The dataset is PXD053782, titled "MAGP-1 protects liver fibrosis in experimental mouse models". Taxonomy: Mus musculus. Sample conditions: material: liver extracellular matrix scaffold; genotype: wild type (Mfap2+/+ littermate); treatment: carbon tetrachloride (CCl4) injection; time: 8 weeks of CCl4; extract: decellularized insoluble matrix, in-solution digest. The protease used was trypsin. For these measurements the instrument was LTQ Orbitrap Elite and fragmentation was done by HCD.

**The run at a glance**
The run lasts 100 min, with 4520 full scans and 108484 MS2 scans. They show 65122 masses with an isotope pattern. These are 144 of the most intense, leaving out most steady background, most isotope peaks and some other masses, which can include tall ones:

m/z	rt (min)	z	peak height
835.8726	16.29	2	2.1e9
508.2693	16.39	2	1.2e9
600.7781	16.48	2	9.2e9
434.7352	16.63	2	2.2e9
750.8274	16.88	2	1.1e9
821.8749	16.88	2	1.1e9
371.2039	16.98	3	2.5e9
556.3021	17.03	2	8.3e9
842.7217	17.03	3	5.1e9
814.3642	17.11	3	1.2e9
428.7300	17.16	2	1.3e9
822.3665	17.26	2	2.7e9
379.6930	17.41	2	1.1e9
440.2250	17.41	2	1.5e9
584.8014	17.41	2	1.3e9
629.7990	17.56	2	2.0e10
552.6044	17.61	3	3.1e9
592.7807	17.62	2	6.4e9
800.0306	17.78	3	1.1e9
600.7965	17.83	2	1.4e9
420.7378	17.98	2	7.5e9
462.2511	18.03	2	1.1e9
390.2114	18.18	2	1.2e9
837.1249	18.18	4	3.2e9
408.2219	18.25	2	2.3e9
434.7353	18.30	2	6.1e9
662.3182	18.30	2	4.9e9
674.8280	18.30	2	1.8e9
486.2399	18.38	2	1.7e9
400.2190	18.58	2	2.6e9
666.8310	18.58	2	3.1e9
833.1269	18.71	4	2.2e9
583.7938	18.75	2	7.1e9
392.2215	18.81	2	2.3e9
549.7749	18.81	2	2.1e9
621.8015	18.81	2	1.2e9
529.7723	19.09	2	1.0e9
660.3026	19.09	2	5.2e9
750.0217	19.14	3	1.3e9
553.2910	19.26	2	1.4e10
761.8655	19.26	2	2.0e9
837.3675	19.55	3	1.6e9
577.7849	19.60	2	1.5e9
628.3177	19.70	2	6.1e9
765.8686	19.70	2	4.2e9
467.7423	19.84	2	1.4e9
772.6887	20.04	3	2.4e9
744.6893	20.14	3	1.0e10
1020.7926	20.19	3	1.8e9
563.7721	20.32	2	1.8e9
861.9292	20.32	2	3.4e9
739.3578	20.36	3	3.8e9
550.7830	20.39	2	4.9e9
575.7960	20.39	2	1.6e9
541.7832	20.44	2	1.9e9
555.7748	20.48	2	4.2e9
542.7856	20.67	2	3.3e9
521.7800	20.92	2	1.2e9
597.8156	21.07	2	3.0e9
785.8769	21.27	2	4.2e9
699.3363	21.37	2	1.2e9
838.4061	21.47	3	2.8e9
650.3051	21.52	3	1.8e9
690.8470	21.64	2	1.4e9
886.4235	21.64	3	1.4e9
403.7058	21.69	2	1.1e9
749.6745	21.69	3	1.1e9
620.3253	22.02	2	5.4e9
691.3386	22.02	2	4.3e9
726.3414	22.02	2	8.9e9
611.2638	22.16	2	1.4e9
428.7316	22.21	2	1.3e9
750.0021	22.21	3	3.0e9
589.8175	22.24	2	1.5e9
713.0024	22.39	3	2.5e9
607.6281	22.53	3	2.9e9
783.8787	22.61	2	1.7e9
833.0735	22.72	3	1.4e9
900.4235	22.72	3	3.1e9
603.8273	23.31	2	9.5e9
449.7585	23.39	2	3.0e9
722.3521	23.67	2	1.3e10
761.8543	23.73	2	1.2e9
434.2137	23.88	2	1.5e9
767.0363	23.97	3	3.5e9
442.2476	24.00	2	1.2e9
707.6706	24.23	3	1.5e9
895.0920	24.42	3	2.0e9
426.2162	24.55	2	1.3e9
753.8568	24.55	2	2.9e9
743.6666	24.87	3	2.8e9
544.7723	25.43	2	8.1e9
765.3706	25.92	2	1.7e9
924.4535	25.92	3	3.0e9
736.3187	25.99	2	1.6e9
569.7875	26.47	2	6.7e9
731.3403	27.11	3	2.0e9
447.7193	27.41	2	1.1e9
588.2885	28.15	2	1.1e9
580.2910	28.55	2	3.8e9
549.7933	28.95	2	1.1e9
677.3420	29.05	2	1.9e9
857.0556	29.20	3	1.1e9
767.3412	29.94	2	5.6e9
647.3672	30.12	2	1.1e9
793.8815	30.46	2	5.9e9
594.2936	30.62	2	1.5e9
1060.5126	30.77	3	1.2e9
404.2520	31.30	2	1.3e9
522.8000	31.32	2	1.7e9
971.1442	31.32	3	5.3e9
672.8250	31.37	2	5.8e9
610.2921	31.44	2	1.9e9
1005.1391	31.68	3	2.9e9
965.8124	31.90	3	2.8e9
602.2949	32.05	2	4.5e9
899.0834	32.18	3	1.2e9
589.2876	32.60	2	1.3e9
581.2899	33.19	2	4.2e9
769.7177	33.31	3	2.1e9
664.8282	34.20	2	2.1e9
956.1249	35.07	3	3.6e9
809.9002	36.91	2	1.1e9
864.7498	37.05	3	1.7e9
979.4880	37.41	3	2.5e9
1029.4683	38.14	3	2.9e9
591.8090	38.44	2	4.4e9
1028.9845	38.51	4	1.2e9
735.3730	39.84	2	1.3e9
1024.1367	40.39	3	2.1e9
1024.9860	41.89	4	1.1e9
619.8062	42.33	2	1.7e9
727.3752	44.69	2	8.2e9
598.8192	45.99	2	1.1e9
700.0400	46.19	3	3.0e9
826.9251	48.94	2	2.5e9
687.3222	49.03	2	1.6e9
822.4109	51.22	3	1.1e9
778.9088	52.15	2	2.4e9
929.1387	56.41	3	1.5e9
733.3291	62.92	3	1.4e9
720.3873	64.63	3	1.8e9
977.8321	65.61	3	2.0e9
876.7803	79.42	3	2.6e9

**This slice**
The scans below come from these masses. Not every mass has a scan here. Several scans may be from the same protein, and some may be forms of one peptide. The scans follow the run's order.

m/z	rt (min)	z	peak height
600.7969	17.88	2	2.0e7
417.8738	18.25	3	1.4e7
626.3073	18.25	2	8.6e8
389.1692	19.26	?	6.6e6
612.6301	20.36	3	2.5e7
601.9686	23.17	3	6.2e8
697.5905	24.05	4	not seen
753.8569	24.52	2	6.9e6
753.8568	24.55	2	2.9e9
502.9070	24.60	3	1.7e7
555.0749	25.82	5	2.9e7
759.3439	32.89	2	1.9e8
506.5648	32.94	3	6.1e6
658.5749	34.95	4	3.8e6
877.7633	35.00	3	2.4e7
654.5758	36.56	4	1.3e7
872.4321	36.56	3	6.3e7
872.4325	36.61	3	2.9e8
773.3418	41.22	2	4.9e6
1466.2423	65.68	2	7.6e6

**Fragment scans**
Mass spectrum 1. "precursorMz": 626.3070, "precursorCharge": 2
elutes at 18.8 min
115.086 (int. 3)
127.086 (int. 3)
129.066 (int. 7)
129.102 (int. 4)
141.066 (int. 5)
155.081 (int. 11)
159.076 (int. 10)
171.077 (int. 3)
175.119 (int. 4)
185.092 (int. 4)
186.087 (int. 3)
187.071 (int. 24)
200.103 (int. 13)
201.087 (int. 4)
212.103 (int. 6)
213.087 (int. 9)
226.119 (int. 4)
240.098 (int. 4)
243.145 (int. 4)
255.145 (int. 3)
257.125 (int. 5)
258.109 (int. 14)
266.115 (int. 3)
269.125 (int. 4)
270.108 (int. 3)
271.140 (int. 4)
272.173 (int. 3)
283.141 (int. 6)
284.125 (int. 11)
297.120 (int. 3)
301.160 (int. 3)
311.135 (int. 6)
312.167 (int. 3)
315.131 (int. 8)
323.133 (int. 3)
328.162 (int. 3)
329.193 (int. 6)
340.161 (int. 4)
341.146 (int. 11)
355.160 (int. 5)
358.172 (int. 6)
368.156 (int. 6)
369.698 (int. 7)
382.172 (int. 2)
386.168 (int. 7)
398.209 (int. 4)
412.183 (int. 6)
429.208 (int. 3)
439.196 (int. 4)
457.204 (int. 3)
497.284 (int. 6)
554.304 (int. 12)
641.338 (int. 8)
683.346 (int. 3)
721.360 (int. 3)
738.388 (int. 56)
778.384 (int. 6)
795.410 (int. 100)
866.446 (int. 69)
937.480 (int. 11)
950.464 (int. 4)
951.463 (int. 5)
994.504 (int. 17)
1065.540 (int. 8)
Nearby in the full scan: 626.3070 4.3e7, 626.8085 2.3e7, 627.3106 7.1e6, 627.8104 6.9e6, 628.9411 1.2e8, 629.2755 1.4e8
What it could be:
#1 GEAGAAGPSGPAGPR 99%
Peak annotations: {"175.119": "y1", "272.173": "y2", "329.193": "y3", "497.284": "y5", "554.304": "y6", "641.338": "y7", "738.388": "y8", "369.698": "y8++", "795.410": "y9", "398.209": "y9++", "866.446": "y10", "937.480": "y11", "994.504": "y12", "1065.540": "y13", "187.071": "b2", "258.109": "b3", "315.131": "b4", "386.168": "b5", "457.204": "b6", "255.145": "y2-NH3", "312.167": "y3-NH3", "721.360": "y8-NH3", "778.384": "y9-NH3", "240.098": "b3-H2O", "297.120": "b4-H2O", "368.156": "b5-H2O", "439.196": "b6-H2O", "159.076": "a2", "358.172": "a5", "429.208": "a6", "127.086": "int(GP-CO)", "129.066": "int(AG)", "155.081": "int(GP)", "185.092": "int(PS)", "200.103": "int(AGA)", "201.087": "int(EA)", "226.119": "int(AGP)", "257.125": "int(GAAG)", "271.140": "int(AGAA)", "283.141": "int(GPAG)"}

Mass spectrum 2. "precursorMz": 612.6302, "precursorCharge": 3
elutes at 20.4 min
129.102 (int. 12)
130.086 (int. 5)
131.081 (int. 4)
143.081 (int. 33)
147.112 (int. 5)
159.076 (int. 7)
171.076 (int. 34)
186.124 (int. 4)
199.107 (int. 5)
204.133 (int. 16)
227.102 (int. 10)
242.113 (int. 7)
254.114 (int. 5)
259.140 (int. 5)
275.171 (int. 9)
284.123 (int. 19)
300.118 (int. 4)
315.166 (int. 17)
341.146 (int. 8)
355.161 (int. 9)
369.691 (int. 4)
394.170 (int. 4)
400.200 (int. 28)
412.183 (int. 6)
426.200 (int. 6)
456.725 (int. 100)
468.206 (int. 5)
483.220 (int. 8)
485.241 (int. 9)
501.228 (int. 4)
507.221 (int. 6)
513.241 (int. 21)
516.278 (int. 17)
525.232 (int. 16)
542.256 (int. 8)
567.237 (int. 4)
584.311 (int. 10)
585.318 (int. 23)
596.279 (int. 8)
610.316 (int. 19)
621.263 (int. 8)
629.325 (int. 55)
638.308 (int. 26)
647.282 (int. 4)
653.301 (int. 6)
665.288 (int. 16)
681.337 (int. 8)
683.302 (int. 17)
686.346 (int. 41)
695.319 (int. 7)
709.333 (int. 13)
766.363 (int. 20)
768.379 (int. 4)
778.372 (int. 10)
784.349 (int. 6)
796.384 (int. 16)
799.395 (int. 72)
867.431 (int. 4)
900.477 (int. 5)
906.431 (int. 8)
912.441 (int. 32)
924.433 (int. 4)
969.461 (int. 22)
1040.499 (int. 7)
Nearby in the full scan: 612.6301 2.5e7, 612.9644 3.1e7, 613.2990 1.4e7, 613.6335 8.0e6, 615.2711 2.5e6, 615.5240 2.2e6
What it could be:
#1 TGPP[Oxidation]GP[Oxidation]SGIAGP[Oxidation]P[Oxidation]GP[Oxidation]P[Oxidation]GAAGK 40%
#2 TGP[Oxidation]P[Oxidation]GPSGIAGP[Oxidation]P[Oxidation]GP[Oxidation]P[Oxidation]GAAGK 20%
#3 TGP[Oxidation]PGP[Oxidation]SGIAGP[Oxidation]P[Oxidation]GP[Oxidation]P[Oxidation]GAAGK 10%
Positional isomers that this scan does not fully resolve.
Peak annotations, assuming the first: {"147.112": "y1", "204.133": "y2", "275.171": "y3", "516.278": "y6", "629.325": "y7", "315.166": "y7++", "686.346": "y8", "799.395": "y9", "400.200": "y9++", "912.441": "y10", "456.725": "y10++", "969.461": "y11", "485.241": "y11++", "1040.499": "y12", "159.076": "b2", "426.200": "b5", "683.302": "b8", "796.384": "b9", "924.433": "b11", "129.102": "y1-H2O", "130.086": "y1-NH3", "186.124": "y2-H2O", "665.288": "b8-H2O", "778.372": "b9-H2O", "906.431": "b11-H2O", "131.081": "a2", "143.081": "int(AA)", "171.076": "int(P[Oxidation]G)", "199.107": "int(P[Oxidation]P[Oxidation]-CO)", "227.102": "int(P[Oxidation]P[Oxidation])", "242.113": "int(AGP[Oxidation])", "284.123": "int(P[Oxidation]GP[Oxidation])", "341.146": "int(GP[Oxidation]P[Oxidation]G)", "355.161": "int(AGP[Oxidation]P[Oxidation])", "468.206": "int(PP[Oxidation]GP[Oxidation]S)", "483.220": "int(P[Oxidation]P[Oxidation]GAAG)", "525.232": "int(PP[Oxidation]GP[Oxidation]SG)", "567.237": "int(P[Oxidation]P[Oxidation]GP[Oxidation]P[Oxidation]G)"}

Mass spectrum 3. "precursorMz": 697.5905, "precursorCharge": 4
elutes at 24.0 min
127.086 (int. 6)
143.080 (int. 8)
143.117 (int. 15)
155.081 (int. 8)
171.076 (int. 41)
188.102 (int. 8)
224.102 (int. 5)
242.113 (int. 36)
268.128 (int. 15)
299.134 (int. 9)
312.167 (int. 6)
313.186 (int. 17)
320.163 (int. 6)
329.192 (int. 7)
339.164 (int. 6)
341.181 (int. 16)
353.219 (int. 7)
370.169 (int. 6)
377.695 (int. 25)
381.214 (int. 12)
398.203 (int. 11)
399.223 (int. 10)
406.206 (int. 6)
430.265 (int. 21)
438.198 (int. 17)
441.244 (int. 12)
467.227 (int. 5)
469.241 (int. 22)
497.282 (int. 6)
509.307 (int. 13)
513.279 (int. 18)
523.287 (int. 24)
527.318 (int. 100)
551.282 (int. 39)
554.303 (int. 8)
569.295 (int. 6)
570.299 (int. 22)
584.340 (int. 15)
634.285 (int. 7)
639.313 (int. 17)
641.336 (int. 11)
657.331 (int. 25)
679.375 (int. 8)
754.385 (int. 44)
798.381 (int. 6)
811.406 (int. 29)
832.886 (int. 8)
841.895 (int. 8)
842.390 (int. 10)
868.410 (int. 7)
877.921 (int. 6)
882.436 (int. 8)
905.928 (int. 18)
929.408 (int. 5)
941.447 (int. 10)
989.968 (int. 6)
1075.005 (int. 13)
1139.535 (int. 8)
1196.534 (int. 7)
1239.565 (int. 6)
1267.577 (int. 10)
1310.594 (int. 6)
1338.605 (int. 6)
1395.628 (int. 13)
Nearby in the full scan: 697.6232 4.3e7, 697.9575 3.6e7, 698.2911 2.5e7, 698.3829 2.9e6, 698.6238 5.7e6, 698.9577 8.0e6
What it could be:
#1 GIP[Oxidation]GAVGAP[Oxidation]GPAGASGDRGEAGAAGPSGP[Oxidation]AGPR 30%
#2 GIP[Oxidation]GAVGAP[Oxidation]GPAGASGDRGEAGAAGP[Oxidation]SGPAGPR 5%
Positional isomers that this scan does not fully resolve.
Peak annotations, assuming the first: {"329.192": "y3", "513.279": "y5", "570.299": "y6", "657.331": "y7", "754.385": "y8", "377.695": "y8++", "811.406": "y9", "406.206": "y9++", "882.436": "y10", "798.381": "y18++", "841.895": "y19++", "905.928": "y21++", "941.447": "y22++", "989.968": "y23++", "1075.005": "y25++", "341.181": "b4", "312.167": "y3-NH3", "320.163": "y7-H2O++", "832.886": "y19-H2O++", "868.410": "y20-H2O++", "143.117": "a2", "313.186": "a4", "242.113": "int(P[Oxidation]GA)", "268.128": "int(P[Oxidation]GP)", "299.134": "int(GAP[Oxidation]G)", "339.164": "int(AP[Oxidation]GP)", "398.203": "int(P[Oxidation]GAVG)", "467.227": "int(P[Oxidation]GPAGA)", "469.241": "int(P[Oxidation]GAVGA)", "842.390": "y19++ M+1"}

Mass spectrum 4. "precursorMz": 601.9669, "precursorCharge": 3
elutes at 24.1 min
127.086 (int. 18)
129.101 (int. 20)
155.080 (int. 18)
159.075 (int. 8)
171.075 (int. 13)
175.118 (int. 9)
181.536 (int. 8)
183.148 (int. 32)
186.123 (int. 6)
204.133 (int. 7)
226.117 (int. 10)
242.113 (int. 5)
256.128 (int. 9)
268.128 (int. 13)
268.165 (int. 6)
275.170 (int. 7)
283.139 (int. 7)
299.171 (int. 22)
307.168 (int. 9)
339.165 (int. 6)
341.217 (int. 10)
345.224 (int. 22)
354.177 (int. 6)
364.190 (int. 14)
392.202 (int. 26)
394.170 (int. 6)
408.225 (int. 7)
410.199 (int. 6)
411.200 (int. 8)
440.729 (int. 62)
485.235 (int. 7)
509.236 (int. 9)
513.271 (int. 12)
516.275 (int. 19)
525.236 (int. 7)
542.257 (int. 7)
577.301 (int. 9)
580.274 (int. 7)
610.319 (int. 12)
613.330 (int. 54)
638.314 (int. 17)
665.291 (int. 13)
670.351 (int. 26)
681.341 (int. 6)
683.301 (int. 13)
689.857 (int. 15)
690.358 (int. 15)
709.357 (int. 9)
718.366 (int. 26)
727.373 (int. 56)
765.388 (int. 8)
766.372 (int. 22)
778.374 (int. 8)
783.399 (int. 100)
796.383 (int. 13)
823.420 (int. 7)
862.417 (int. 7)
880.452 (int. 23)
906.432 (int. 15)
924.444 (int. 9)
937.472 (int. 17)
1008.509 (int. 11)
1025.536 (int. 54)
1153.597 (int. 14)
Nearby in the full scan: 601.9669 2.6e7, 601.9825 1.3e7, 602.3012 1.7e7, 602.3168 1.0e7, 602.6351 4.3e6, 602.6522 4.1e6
What it could be:
#1 TGPP[Oxidation]GP[Oxidation]SGIAGPP[Oxidation]GPP[Oxidation]GAAGK 70%
Peak annotations: {"204.133": "y2", "275.170": "y3", "516.275": "y6", "613.330": "y7", "307.168": "y7++", "670.351": "y8", "783.399": "y9", "392.202": "y9++", "880.452": "y10", "440.729": "y10++", "937.472": "y11", "1008.509": "y12", "689.857": "y16++", "718.366": "y17++", "823.420": "y19++", "159.075": "b2", "256.128": "b3", "683.301": "b8", "796.383": "b9", "924.444": "b11", "129.101": "y1-H2O", "186.123": "y2-H2O", "766.372": "y9-NH3", "681.341": "y16-NH3++", "709.357": "y17-H2O++", "665.291": "b8-H2O", "778.374": "b9-H2O", "906.432": "b11-H2O", "127.086": "int(GP-CO)", "155.080": "int(GP)", "171.075": "int(P[Oxidation]G)", "226.117": "int(AGP)", "242.113": "int(P[Oxidation]GA)", "268.128": "int(GPP[Oxidation])", "299.171": "int(GIAG)", "339.165": "int(AGPP[Oxidation])", "410.199": "int(PP[Oxidation]GAA)", "509.236": "int(P[Oxidation]GPP[Oxidation]GA)", "690.358": "y16++ M+1"}

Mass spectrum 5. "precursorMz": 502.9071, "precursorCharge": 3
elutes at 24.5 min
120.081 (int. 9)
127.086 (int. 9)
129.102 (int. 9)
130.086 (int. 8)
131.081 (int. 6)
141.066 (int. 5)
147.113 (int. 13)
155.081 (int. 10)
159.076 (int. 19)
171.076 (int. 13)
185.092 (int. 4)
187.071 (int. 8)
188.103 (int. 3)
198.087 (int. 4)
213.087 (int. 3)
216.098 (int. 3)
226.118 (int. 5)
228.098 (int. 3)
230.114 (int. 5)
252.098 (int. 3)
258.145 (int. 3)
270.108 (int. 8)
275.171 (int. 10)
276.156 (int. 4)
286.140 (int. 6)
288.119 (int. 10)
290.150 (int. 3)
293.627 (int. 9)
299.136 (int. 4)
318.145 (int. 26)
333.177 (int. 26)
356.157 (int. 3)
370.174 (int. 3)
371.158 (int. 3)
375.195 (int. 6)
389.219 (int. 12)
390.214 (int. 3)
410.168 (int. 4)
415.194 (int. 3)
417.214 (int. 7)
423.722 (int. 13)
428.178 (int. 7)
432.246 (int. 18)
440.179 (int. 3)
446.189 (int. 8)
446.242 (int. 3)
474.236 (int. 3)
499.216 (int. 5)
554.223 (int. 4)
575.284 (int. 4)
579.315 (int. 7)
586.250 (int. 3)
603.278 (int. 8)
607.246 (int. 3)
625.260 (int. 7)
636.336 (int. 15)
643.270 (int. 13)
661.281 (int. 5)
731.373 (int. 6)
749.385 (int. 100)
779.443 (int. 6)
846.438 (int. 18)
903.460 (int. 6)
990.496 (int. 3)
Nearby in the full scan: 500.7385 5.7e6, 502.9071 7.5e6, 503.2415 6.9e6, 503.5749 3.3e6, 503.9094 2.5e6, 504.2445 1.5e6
What it could be:
#1 TGETGASGPP[Oxidation]GFVGEK 90%
Peak annotations: {"147.113": "y1", "276.156": "y2", "333.177": "y3", "432.246": "y4", "579.315": "y5", "636.336": "y6", "749.385": "y7", "375.195": "y7++", "846.438": "y8", "423.722": "y8++", "903.460": "y9", "990.496": "y10", "159.076": "b2", "288.119": "b3", "446.189": "b5", "661.281": "b8", "129.102": "y1-H2O", "130.086": "y1-NH3", "258.145": "y2-H2O", "731.373": "y7-H2O", "141.066": "b2-H2O", "270.108": "b3-H2O", "371.158": "b4-H2O", "428.178": "b5-H2O", "499.216": "b6-H2O", "586.250": "b7-H2O", "643.270": "b8-H2O", "131.081": "a2", "127.086": "int(GP-CO)", "155.081": "int(GP)", "171.076": "int(P[Oxidation]G)", "187.071": "int(GE)", "198.087": "int(GAS-H2O)", "216.098": "int(GAS)", "230.114": "int(TGA)", "286.140": "int(VGE)", "318.145": "int(P[Oxidation]GF)", "417.214": "int(P[Oxidation]GFV)", "474.236": "int(P[Oxidation]GFVG)", "603.278": "int(P[Oxidation]GFVGE)", "120.081": "Imm-F"}

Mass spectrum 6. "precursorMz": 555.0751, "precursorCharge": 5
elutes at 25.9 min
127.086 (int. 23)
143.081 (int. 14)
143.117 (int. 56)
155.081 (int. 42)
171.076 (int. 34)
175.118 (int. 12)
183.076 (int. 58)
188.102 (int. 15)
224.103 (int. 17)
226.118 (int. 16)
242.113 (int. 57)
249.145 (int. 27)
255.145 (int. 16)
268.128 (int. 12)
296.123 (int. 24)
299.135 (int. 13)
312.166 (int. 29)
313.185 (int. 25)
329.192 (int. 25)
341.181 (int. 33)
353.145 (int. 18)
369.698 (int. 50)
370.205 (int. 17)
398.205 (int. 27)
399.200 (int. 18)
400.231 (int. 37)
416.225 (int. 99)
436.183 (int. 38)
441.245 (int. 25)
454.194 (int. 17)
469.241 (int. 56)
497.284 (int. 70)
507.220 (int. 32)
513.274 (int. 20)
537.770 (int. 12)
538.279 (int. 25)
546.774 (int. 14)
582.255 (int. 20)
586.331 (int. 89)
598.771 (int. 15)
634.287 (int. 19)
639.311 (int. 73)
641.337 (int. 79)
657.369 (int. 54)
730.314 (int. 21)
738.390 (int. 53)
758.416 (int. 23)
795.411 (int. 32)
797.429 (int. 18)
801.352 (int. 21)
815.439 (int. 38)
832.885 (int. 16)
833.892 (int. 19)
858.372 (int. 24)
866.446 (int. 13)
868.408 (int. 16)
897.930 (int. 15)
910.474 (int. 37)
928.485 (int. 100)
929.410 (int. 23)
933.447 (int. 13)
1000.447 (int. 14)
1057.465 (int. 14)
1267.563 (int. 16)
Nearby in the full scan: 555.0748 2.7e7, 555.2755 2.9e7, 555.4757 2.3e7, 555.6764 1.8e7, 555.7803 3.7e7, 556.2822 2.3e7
What it could be:
#1 GIP[Oxidation]GAVGAP[Oxidation]GPAGASGDRGEAGAAGPSGPAGPR 35%
Peak annotations: {"175.118": "y1", "329.192": "y3", "400.231": "y4", "497.284": "y5", "249.145": "y5++", "641.337": "y7", "738.390": "y8", "369.698": "y8++", "795.411": "y9", "398.205": "y9++", "866.446": "y10", "469.241": "y11++", "833.892": "y19++", "897.930": "y21++", "933.447": "y22++", "341.181": "b4", "255.145": "y2-NH3", "312.166": "y3-NH3", "143.117": "a2", "313.185": "a4", "226.118": "int(GPA)", "242.113": "int(P[Oxidation]GA)", "268.128": "int(P[Oxidation]GP)", "299.135": "int(GAP[Oxidation]G)"}

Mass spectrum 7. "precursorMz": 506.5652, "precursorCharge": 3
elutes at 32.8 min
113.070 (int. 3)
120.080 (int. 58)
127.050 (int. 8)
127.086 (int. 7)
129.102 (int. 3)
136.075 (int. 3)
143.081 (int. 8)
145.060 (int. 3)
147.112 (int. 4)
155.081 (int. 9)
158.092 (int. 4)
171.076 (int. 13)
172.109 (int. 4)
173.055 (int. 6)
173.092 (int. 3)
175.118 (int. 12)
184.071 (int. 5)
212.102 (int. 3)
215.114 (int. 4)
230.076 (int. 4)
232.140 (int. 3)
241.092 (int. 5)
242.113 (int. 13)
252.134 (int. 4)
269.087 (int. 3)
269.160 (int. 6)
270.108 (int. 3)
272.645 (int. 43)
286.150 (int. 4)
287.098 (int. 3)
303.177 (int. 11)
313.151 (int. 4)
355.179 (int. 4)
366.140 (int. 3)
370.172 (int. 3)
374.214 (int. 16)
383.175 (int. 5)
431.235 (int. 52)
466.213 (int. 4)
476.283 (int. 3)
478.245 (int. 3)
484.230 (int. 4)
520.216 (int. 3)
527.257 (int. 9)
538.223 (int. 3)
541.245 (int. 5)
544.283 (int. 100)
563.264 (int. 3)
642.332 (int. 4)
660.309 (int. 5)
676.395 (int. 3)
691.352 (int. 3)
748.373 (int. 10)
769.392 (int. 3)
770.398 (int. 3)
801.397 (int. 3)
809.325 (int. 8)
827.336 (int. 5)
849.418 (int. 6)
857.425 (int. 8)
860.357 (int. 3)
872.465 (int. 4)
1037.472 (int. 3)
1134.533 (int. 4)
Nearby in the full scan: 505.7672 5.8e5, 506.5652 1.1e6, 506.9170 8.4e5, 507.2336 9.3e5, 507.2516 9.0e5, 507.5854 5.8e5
What it could be:
#1 GDGGPPGMTGFP[Oxidation]GAAGR 99%
Peak annotations: {"175.118": "y1", "232.140": "y2", "303.177": "y3", "374.214": "y4", "431.235": "y5", "544.283": "y6", "272.645": "y6++", "691.352": "y7", "748.373": "y8", "849.418": "y9", "1037.472": "y11", "1134.533": "y12", "173.055": "b2", "230.076": "b3", "287.098": "b4", "538.223": "b7", "827.336": "b10", "158.092": "y1-NH3", "215.114": "y2-NH3", "286.150": "y3-NH3", "527.257": "y6-NH3", "269.087": "b4-H2O", "366.140": "b5-H2O", "520.216": "b7-H2O", "809.325": "b10-H2O", "145.060": "a2", "127.086": "int(GP-CO)", "143.081": "int(AA)", "155.081": "int(GP)", "171.076": "int(P[Oxidation]G)", "212.102": "int(GGP)", "242.113": "int(P[Oxidation]GA)", "252.134": "int(GPP)", "313.151": "int(P[Oxidation]GAA)", "370.172": "int(P[Oxidation]GAAG)", "383.175": "int(PPGM)", "541.245": "int(PPGMTG)", "120.080": "Imm-F"}

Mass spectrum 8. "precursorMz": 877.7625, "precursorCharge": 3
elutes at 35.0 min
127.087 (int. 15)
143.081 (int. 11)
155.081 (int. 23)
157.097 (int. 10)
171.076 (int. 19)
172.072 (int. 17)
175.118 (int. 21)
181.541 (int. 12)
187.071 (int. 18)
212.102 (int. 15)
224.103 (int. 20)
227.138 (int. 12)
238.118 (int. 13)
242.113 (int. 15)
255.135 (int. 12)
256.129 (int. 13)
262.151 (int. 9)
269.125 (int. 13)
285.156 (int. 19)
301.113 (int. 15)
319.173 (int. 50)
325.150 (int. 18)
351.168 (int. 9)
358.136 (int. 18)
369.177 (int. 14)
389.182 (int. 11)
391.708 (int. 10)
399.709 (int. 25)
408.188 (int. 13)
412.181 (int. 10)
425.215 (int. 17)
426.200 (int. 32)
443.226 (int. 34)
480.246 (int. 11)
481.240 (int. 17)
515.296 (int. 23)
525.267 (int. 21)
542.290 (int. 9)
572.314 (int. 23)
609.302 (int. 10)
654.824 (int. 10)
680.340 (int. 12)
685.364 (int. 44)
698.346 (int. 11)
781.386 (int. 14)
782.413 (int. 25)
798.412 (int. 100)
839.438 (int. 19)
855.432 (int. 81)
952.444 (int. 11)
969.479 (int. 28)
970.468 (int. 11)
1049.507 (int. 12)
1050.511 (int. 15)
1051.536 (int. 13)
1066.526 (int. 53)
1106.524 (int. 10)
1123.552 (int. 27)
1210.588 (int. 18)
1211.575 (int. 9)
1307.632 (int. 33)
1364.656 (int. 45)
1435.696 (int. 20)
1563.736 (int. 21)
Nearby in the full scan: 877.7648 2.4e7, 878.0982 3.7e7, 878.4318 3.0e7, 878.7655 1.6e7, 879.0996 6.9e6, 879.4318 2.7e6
What it could be:
#1 GENGIVGPTGSVGAAGPSGPNGP[Oxidation]P[Oxidation]GPVGSR 75%
Peak annotations: {"175.118": "y1", "262.151": "y2", "319.173": "y3", "515.296": "y5", "572.314": "y6", "685.364": "y7", "798.412": "y8", "399.709": "y8++", "855.432": "y9", "1066.526": "y11", "1123.552": "y12", "1210.588": "y13", "1307.632": "y14", "1364.656": "y15", "1435.696": "y16", "1563.736": "y18", "187.071": "b2", "301.113": "b3", "358.136": "b4", "781.386": "y8-NH3", "1049.507": "y11-NH3", "1106.524": "y12-NH3", "609.302": "b7-H2O", "952.444": "b11-NH3", "1050.511": "b12-H2O", "127.087": "int(GP-CO)", "143.081": "int(AA)", "155.081": "int(GP)", "157.097": "int(VG)", "171.076": "int(GP[Oxidation])", "172.072": "int(NG)", "212.102": "int(PN)", "224.103": "int(GPS-H2O)", "238.118": "int(GPT-H2O)", "242.113": "int(GPS)", "256.129": "int(GPT)", "269.125": "int(GPN)", "285.156": "int(NGI)", "480.246": "int(P[Oxidation]P[Oxidation]GPV)"}

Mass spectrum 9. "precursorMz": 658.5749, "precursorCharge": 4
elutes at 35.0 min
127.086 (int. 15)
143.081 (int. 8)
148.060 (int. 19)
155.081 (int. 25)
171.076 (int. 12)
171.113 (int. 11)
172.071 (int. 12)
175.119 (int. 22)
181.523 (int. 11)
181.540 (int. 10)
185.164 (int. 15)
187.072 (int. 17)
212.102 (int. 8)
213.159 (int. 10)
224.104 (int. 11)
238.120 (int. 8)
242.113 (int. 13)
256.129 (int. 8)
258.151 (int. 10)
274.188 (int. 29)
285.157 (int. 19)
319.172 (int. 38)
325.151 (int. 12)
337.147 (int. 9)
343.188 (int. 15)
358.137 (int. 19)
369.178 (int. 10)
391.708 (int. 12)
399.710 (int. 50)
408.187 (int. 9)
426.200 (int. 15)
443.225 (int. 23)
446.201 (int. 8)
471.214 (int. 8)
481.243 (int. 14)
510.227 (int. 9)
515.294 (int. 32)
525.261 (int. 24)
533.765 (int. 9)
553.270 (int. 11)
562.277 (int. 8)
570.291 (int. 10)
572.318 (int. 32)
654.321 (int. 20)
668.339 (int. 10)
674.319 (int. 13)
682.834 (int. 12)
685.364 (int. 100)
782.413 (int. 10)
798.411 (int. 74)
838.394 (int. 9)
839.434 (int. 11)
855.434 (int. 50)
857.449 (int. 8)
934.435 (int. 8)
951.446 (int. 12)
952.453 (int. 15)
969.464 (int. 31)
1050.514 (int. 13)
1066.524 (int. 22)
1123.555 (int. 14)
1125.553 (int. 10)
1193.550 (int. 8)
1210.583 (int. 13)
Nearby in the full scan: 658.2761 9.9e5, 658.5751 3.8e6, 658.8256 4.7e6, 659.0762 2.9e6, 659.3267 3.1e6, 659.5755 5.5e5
What it could be:
#1 GENGIVGPTGSVGAAGPSGPNGP[Oxidation]P[Oxidation]GPVGSR 70%
Peak annotations: {"175.119": "y1", "319.172": "y3", "515.294": "y5", "258.151": "y5++", "572.318": "y6", "685.364": "y7", "343.188": "y7++", "798.411": "y8", "399.710": "y8++", "855.434": "y9", "1066.524": "y11", "533.765": "y11++", "1123.555": "y12", "562.277": "y12++", "1210.583": "y13", "654.321": "y14++", "682.834": "y15++", "187.072": "b2", "358.137": "b4", "471.214": "b5", "570.291": "b6", "969.464": "b11", "1125.553": "b13", "668.339": "y7-NH3", "838.394": "y9-NH3", "525.261": "y11-NH3++", "1193.550": "y13-NH3", "674.319": "y15-NH3++", "553.270": "b6-NH3", "951.446": "b11-H2O", "952.453": "b11-NH3", "1050.514": "b12-H2O", "443.225": "a5", "127.086": "int(GP-CO)", "143.081": "int(AA)", "155.081": "int(GP)", "171.076": "int(GP[Oxidation])", "171.113": "int(GI)", "172.071": "int(NG)", "185.164": "int(IV-CO)", "212.102": "int(PN)", "213.159": "int(IV)", "224.104": "int(GPS-H2O)", "238.120": "int(GPT-H2O)", "242.113": "int(GPS)", "256.129": "int(GPT)", "285.157": "int(NGI)"}

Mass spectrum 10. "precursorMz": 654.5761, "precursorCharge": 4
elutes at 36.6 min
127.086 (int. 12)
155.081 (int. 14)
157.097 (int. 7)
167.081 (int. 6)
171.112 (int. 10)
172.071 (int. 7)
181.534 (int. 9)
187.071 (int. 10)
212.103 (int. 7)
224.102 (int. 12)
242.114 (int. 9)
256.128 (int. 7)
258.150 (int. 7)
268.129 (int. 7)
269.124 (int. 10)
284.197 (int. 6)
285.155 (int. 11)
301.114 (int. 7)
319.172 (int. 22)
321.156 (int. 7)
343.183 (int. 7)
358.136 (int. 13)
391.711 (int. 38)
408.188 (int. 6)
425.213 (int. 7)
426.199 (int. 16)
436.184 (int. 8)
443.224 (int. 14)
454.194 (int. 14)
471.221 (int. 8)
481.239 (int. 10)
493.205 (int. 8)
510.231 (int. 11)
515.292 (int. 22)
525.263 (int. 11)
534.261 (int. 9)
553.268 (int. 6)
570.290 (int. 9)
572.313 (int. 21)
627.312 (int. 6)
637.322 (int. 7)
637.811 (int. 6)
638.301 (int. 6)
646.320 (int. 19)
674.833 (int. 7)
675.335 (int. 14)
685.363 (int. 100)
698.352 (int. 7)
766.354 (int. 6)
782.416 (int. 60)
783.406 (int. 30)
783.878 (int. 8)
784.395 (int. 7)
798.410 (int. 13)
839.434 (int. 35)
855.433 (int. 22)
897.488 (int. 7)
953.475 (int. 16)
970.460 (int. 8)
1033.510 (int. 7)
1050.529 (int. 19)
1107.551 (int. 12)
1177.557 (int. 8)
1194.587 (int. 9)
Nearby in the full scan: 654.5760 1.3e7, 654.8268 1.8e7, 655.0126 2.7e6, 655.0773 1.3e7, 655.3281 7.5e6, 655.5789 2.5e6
What it could be:
#1 GENGIVGPTGSVGAAGPSGPNGPP[Oxidation]GPVGSR 90%
Peak annotations: {"319.172": "y3", "515.292": "y5", "258.150": "y5++", "572.313": "y6", "685.363": "y7", "343.183": "y7++", "782.416": "y8", "391.711": "y8++", "839.434": "y9", "953.475": "y10", "1050.529": "y11", "1107.551": "y12", "1194.587": "y13", "646.320": "y14++", "674.833": "y15++", "187.071": "b2", "301.114": "b3", "358.136": "b4", "471.221": "b5", "570.290": "b6", "627.312": "b7", "1033.510": "y11-NH3", "1177.557": "y13-NH3", "637.322": "y14-H2O++", "637.811": "y14-NH3++", "454.194": "b5-NH3", "553.268": "b6-NH3", "443.224": "a5", "127.086": "int(GP-CO)", "155.081": "int(GP)", "157.097": "int(VG)", "171.112": "int(GI)", "172.071": "int(NG)", "212.103": "int(PN)", "224.102": "int(GPS-H2O)", "242.114": "int(GPS)", "256.128": "int(GPT)", "268.129": "int(GPP[Oxidation])", "269.124": "int(GPN)", "285.155": "int(NGI)", "510.231": "int(PSGPNG)"}

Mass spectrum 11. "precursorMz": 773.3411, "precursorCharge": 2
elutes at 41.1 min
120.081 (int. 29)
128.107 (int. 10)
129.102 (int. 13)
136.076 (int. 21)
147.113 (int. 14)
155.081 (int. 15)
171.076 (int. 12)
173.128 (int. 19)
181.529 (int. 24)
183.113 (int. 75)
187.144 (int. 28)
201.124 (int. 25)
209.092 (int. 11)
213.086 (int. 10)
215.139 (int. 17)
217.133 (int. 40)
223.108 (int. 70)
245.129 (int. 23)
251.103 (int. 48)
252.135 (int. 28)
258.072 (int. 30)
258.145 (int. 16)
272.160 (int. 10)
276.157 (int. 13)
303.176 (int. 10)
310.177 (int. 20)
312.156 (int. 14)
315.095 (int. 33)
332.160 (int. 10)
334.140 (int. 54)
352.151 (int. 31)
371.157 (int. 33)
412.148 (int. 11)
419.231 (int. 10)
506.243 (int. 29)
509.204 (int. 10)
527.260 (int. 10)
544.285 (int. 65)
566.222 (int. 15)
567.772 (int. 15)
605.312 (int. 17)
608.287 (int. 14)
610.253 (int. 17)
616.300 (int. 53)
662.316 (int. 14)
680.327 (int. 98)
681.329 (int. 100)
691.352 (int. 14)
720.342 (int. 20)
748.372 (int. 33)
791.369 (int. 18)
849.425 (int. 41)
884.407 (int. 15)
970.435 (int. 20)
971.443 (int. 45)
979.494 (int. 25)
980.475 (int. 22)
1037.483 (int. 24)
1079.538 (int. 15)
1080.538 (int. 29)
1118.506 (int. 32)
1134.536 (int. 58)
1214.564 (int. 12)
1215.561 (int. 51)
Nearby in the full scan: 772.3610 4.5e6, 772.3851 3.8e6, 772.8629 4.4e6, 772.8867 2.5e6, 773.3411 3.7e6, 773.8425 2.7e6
What it could be:
#1 [Formyl]-GDGGPPGMTGFP[Oxidation]GAAGR 40%
Peak annotations: {"303.176": "y3", "544.285": "y6", "691.352": "y7", "748.372": "y8", "849.425": "y9", "980.475": "y10", "1037.483": "y11", "1134.536": "y12", "567.772": "y12++", "616.300": "y13++", "258.072": "b3", "315.095": "b4", "412.148": "b5", "509.204": "b6", "566.222": "b7", "527.260": "y6-NH3", "1214.564": "y13-NH3", "252.135": "int(GPP)", "120.081": "Imm-F"}

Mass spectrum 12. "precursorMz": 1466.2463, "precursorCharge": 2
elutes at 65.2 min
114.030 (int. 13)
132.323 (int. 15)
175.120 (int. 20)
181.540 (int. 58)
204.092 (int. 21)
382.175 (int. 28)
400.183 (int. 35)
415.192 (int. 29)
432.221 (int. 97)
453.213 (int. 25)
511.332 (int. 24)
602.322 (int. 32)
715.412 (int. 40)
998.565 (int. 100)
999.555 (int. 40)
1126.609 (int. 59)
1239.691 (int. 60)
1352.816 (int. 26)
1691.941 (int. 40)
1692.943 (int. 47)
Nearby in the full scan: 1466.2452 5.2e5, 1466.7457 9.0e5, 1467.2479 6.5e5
What it could be:
#1 GPSGEP[Oxidation]GTAGAP[Oxidation]GTAGPQGLLGAP[Oxidation]GILGLP[Oxidation]GSR 35%
Peak annotations: {"175.120": "y1", "432.221": "y4", "602.322": "y6", "715.412": "y7", "998.565": "y10", "1126.609": "y12", "1239.691": "y13", "1352.816": "y14", "1691.941": "y18", "415.192": "y4-NH3", "400.183": "int(P[Oxidation]GTAG)", "1692.943": "y18 M+1"}

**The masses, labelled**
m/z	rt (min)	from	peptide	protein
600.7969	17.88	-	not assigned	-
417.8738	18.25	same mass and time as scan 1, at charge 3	GEAGAAGPSGPAGPR	Col1a2
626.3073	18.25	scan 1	GEAGAAGPSGPAGPR	Col1a2
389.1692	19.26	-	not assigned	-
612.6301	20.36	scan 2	TGPP[Oxidation]GP[Oxidation]SGIAGP[Oxidation]P[Oxidation]GP[Oxidation]P[Oxidation]GAAGK (only a guess)	Col1a2, if the peptide is right
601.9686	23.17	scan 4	TGPP[Oxidation]GP[Oxidation]SGIAGPP[Oxidation]GPP[Oxidation]GAAGK (uncertain)	Col1a2, if the peptide is right
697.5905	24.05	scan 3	GIP[Oxidation]GAVGAP[Oxidation]GPAGASGDRGEAGAAGPSGP[Oxidation]AGPR (only a guess)	Col1a2, if the peptide is right
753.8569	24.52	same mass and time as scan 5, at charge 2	TGETGASGPP[Oxidation]GFVGEK	Col1a2
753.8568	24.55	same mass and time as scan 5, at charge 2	TGETGASGPP[Oxidation]GFVGEK	Col1a2
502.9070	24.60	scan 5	TGETGASGPP[Oxidation]GFVGEK	Col1a2
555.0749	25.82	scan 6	GIP[Oxidation]GAVGAP[Oxidation]GPAGASGDRGEAGAAGPSGPAGPR (only a guess)	Col1a2, if the peptide is right
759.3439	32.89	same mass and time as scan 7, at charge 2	GDGGPPGMTGFP[Oxidation]GAAGR	Col1a2
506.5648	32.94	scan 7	GDGGPPGMTGFP[Oxidation]GAAGR	Col1a2
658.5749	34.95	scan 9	GENGIVGPTGSVGAAGPSGPNGP[Oxidation]P[Oxidation]GPVGSR (uncertain)	Col1a2, if the peptide is right
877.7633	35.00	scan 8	GENGIVGPTGSVGAAGPSGPNGP[Oxidation]P[Oxidation]GPVGSR (uncertain)	Col1a2, if the peptide is right
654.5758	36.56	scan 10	GENGIVGPTGSVGAAGPSGPNGPP[Oxidation]GPVGSR	Col1a2
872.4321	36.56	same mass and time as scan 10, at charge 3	GENGIVGPTGSVGAAGPSGPNGPP[Oxidation]GPVGSR	Col1a2
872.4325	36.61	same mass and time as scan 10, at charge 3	GENGIVGPTGSVGAAGPSGPNGPP[Oxidation]GPVGSR	Col1a2
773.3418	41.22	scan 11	[Formyl]-GDGGPPGMTGFP[Oxidation]GAAGR (only a guess)	Col1a2, if the peptide is right
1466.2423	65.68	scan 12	GPSGEP[Oxidation]GTAGAP[Oxidation]GTAGPQGLLGAP[Oxidation]GILGLP[Oxidation]GSR (only a guess)	Col1a2, if the peptide is right

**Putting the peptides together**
- Scans 1, 5, 7 and 10: 4 peptides of Collagen alpha-2(I) chain (Col1a2, Q01149). These scans cover residues 700-714, 754-800 and 837-852 of its 1372 residues. Scans 2, 3, 4, 6, 8, 9, 11 and 12 may belong here too.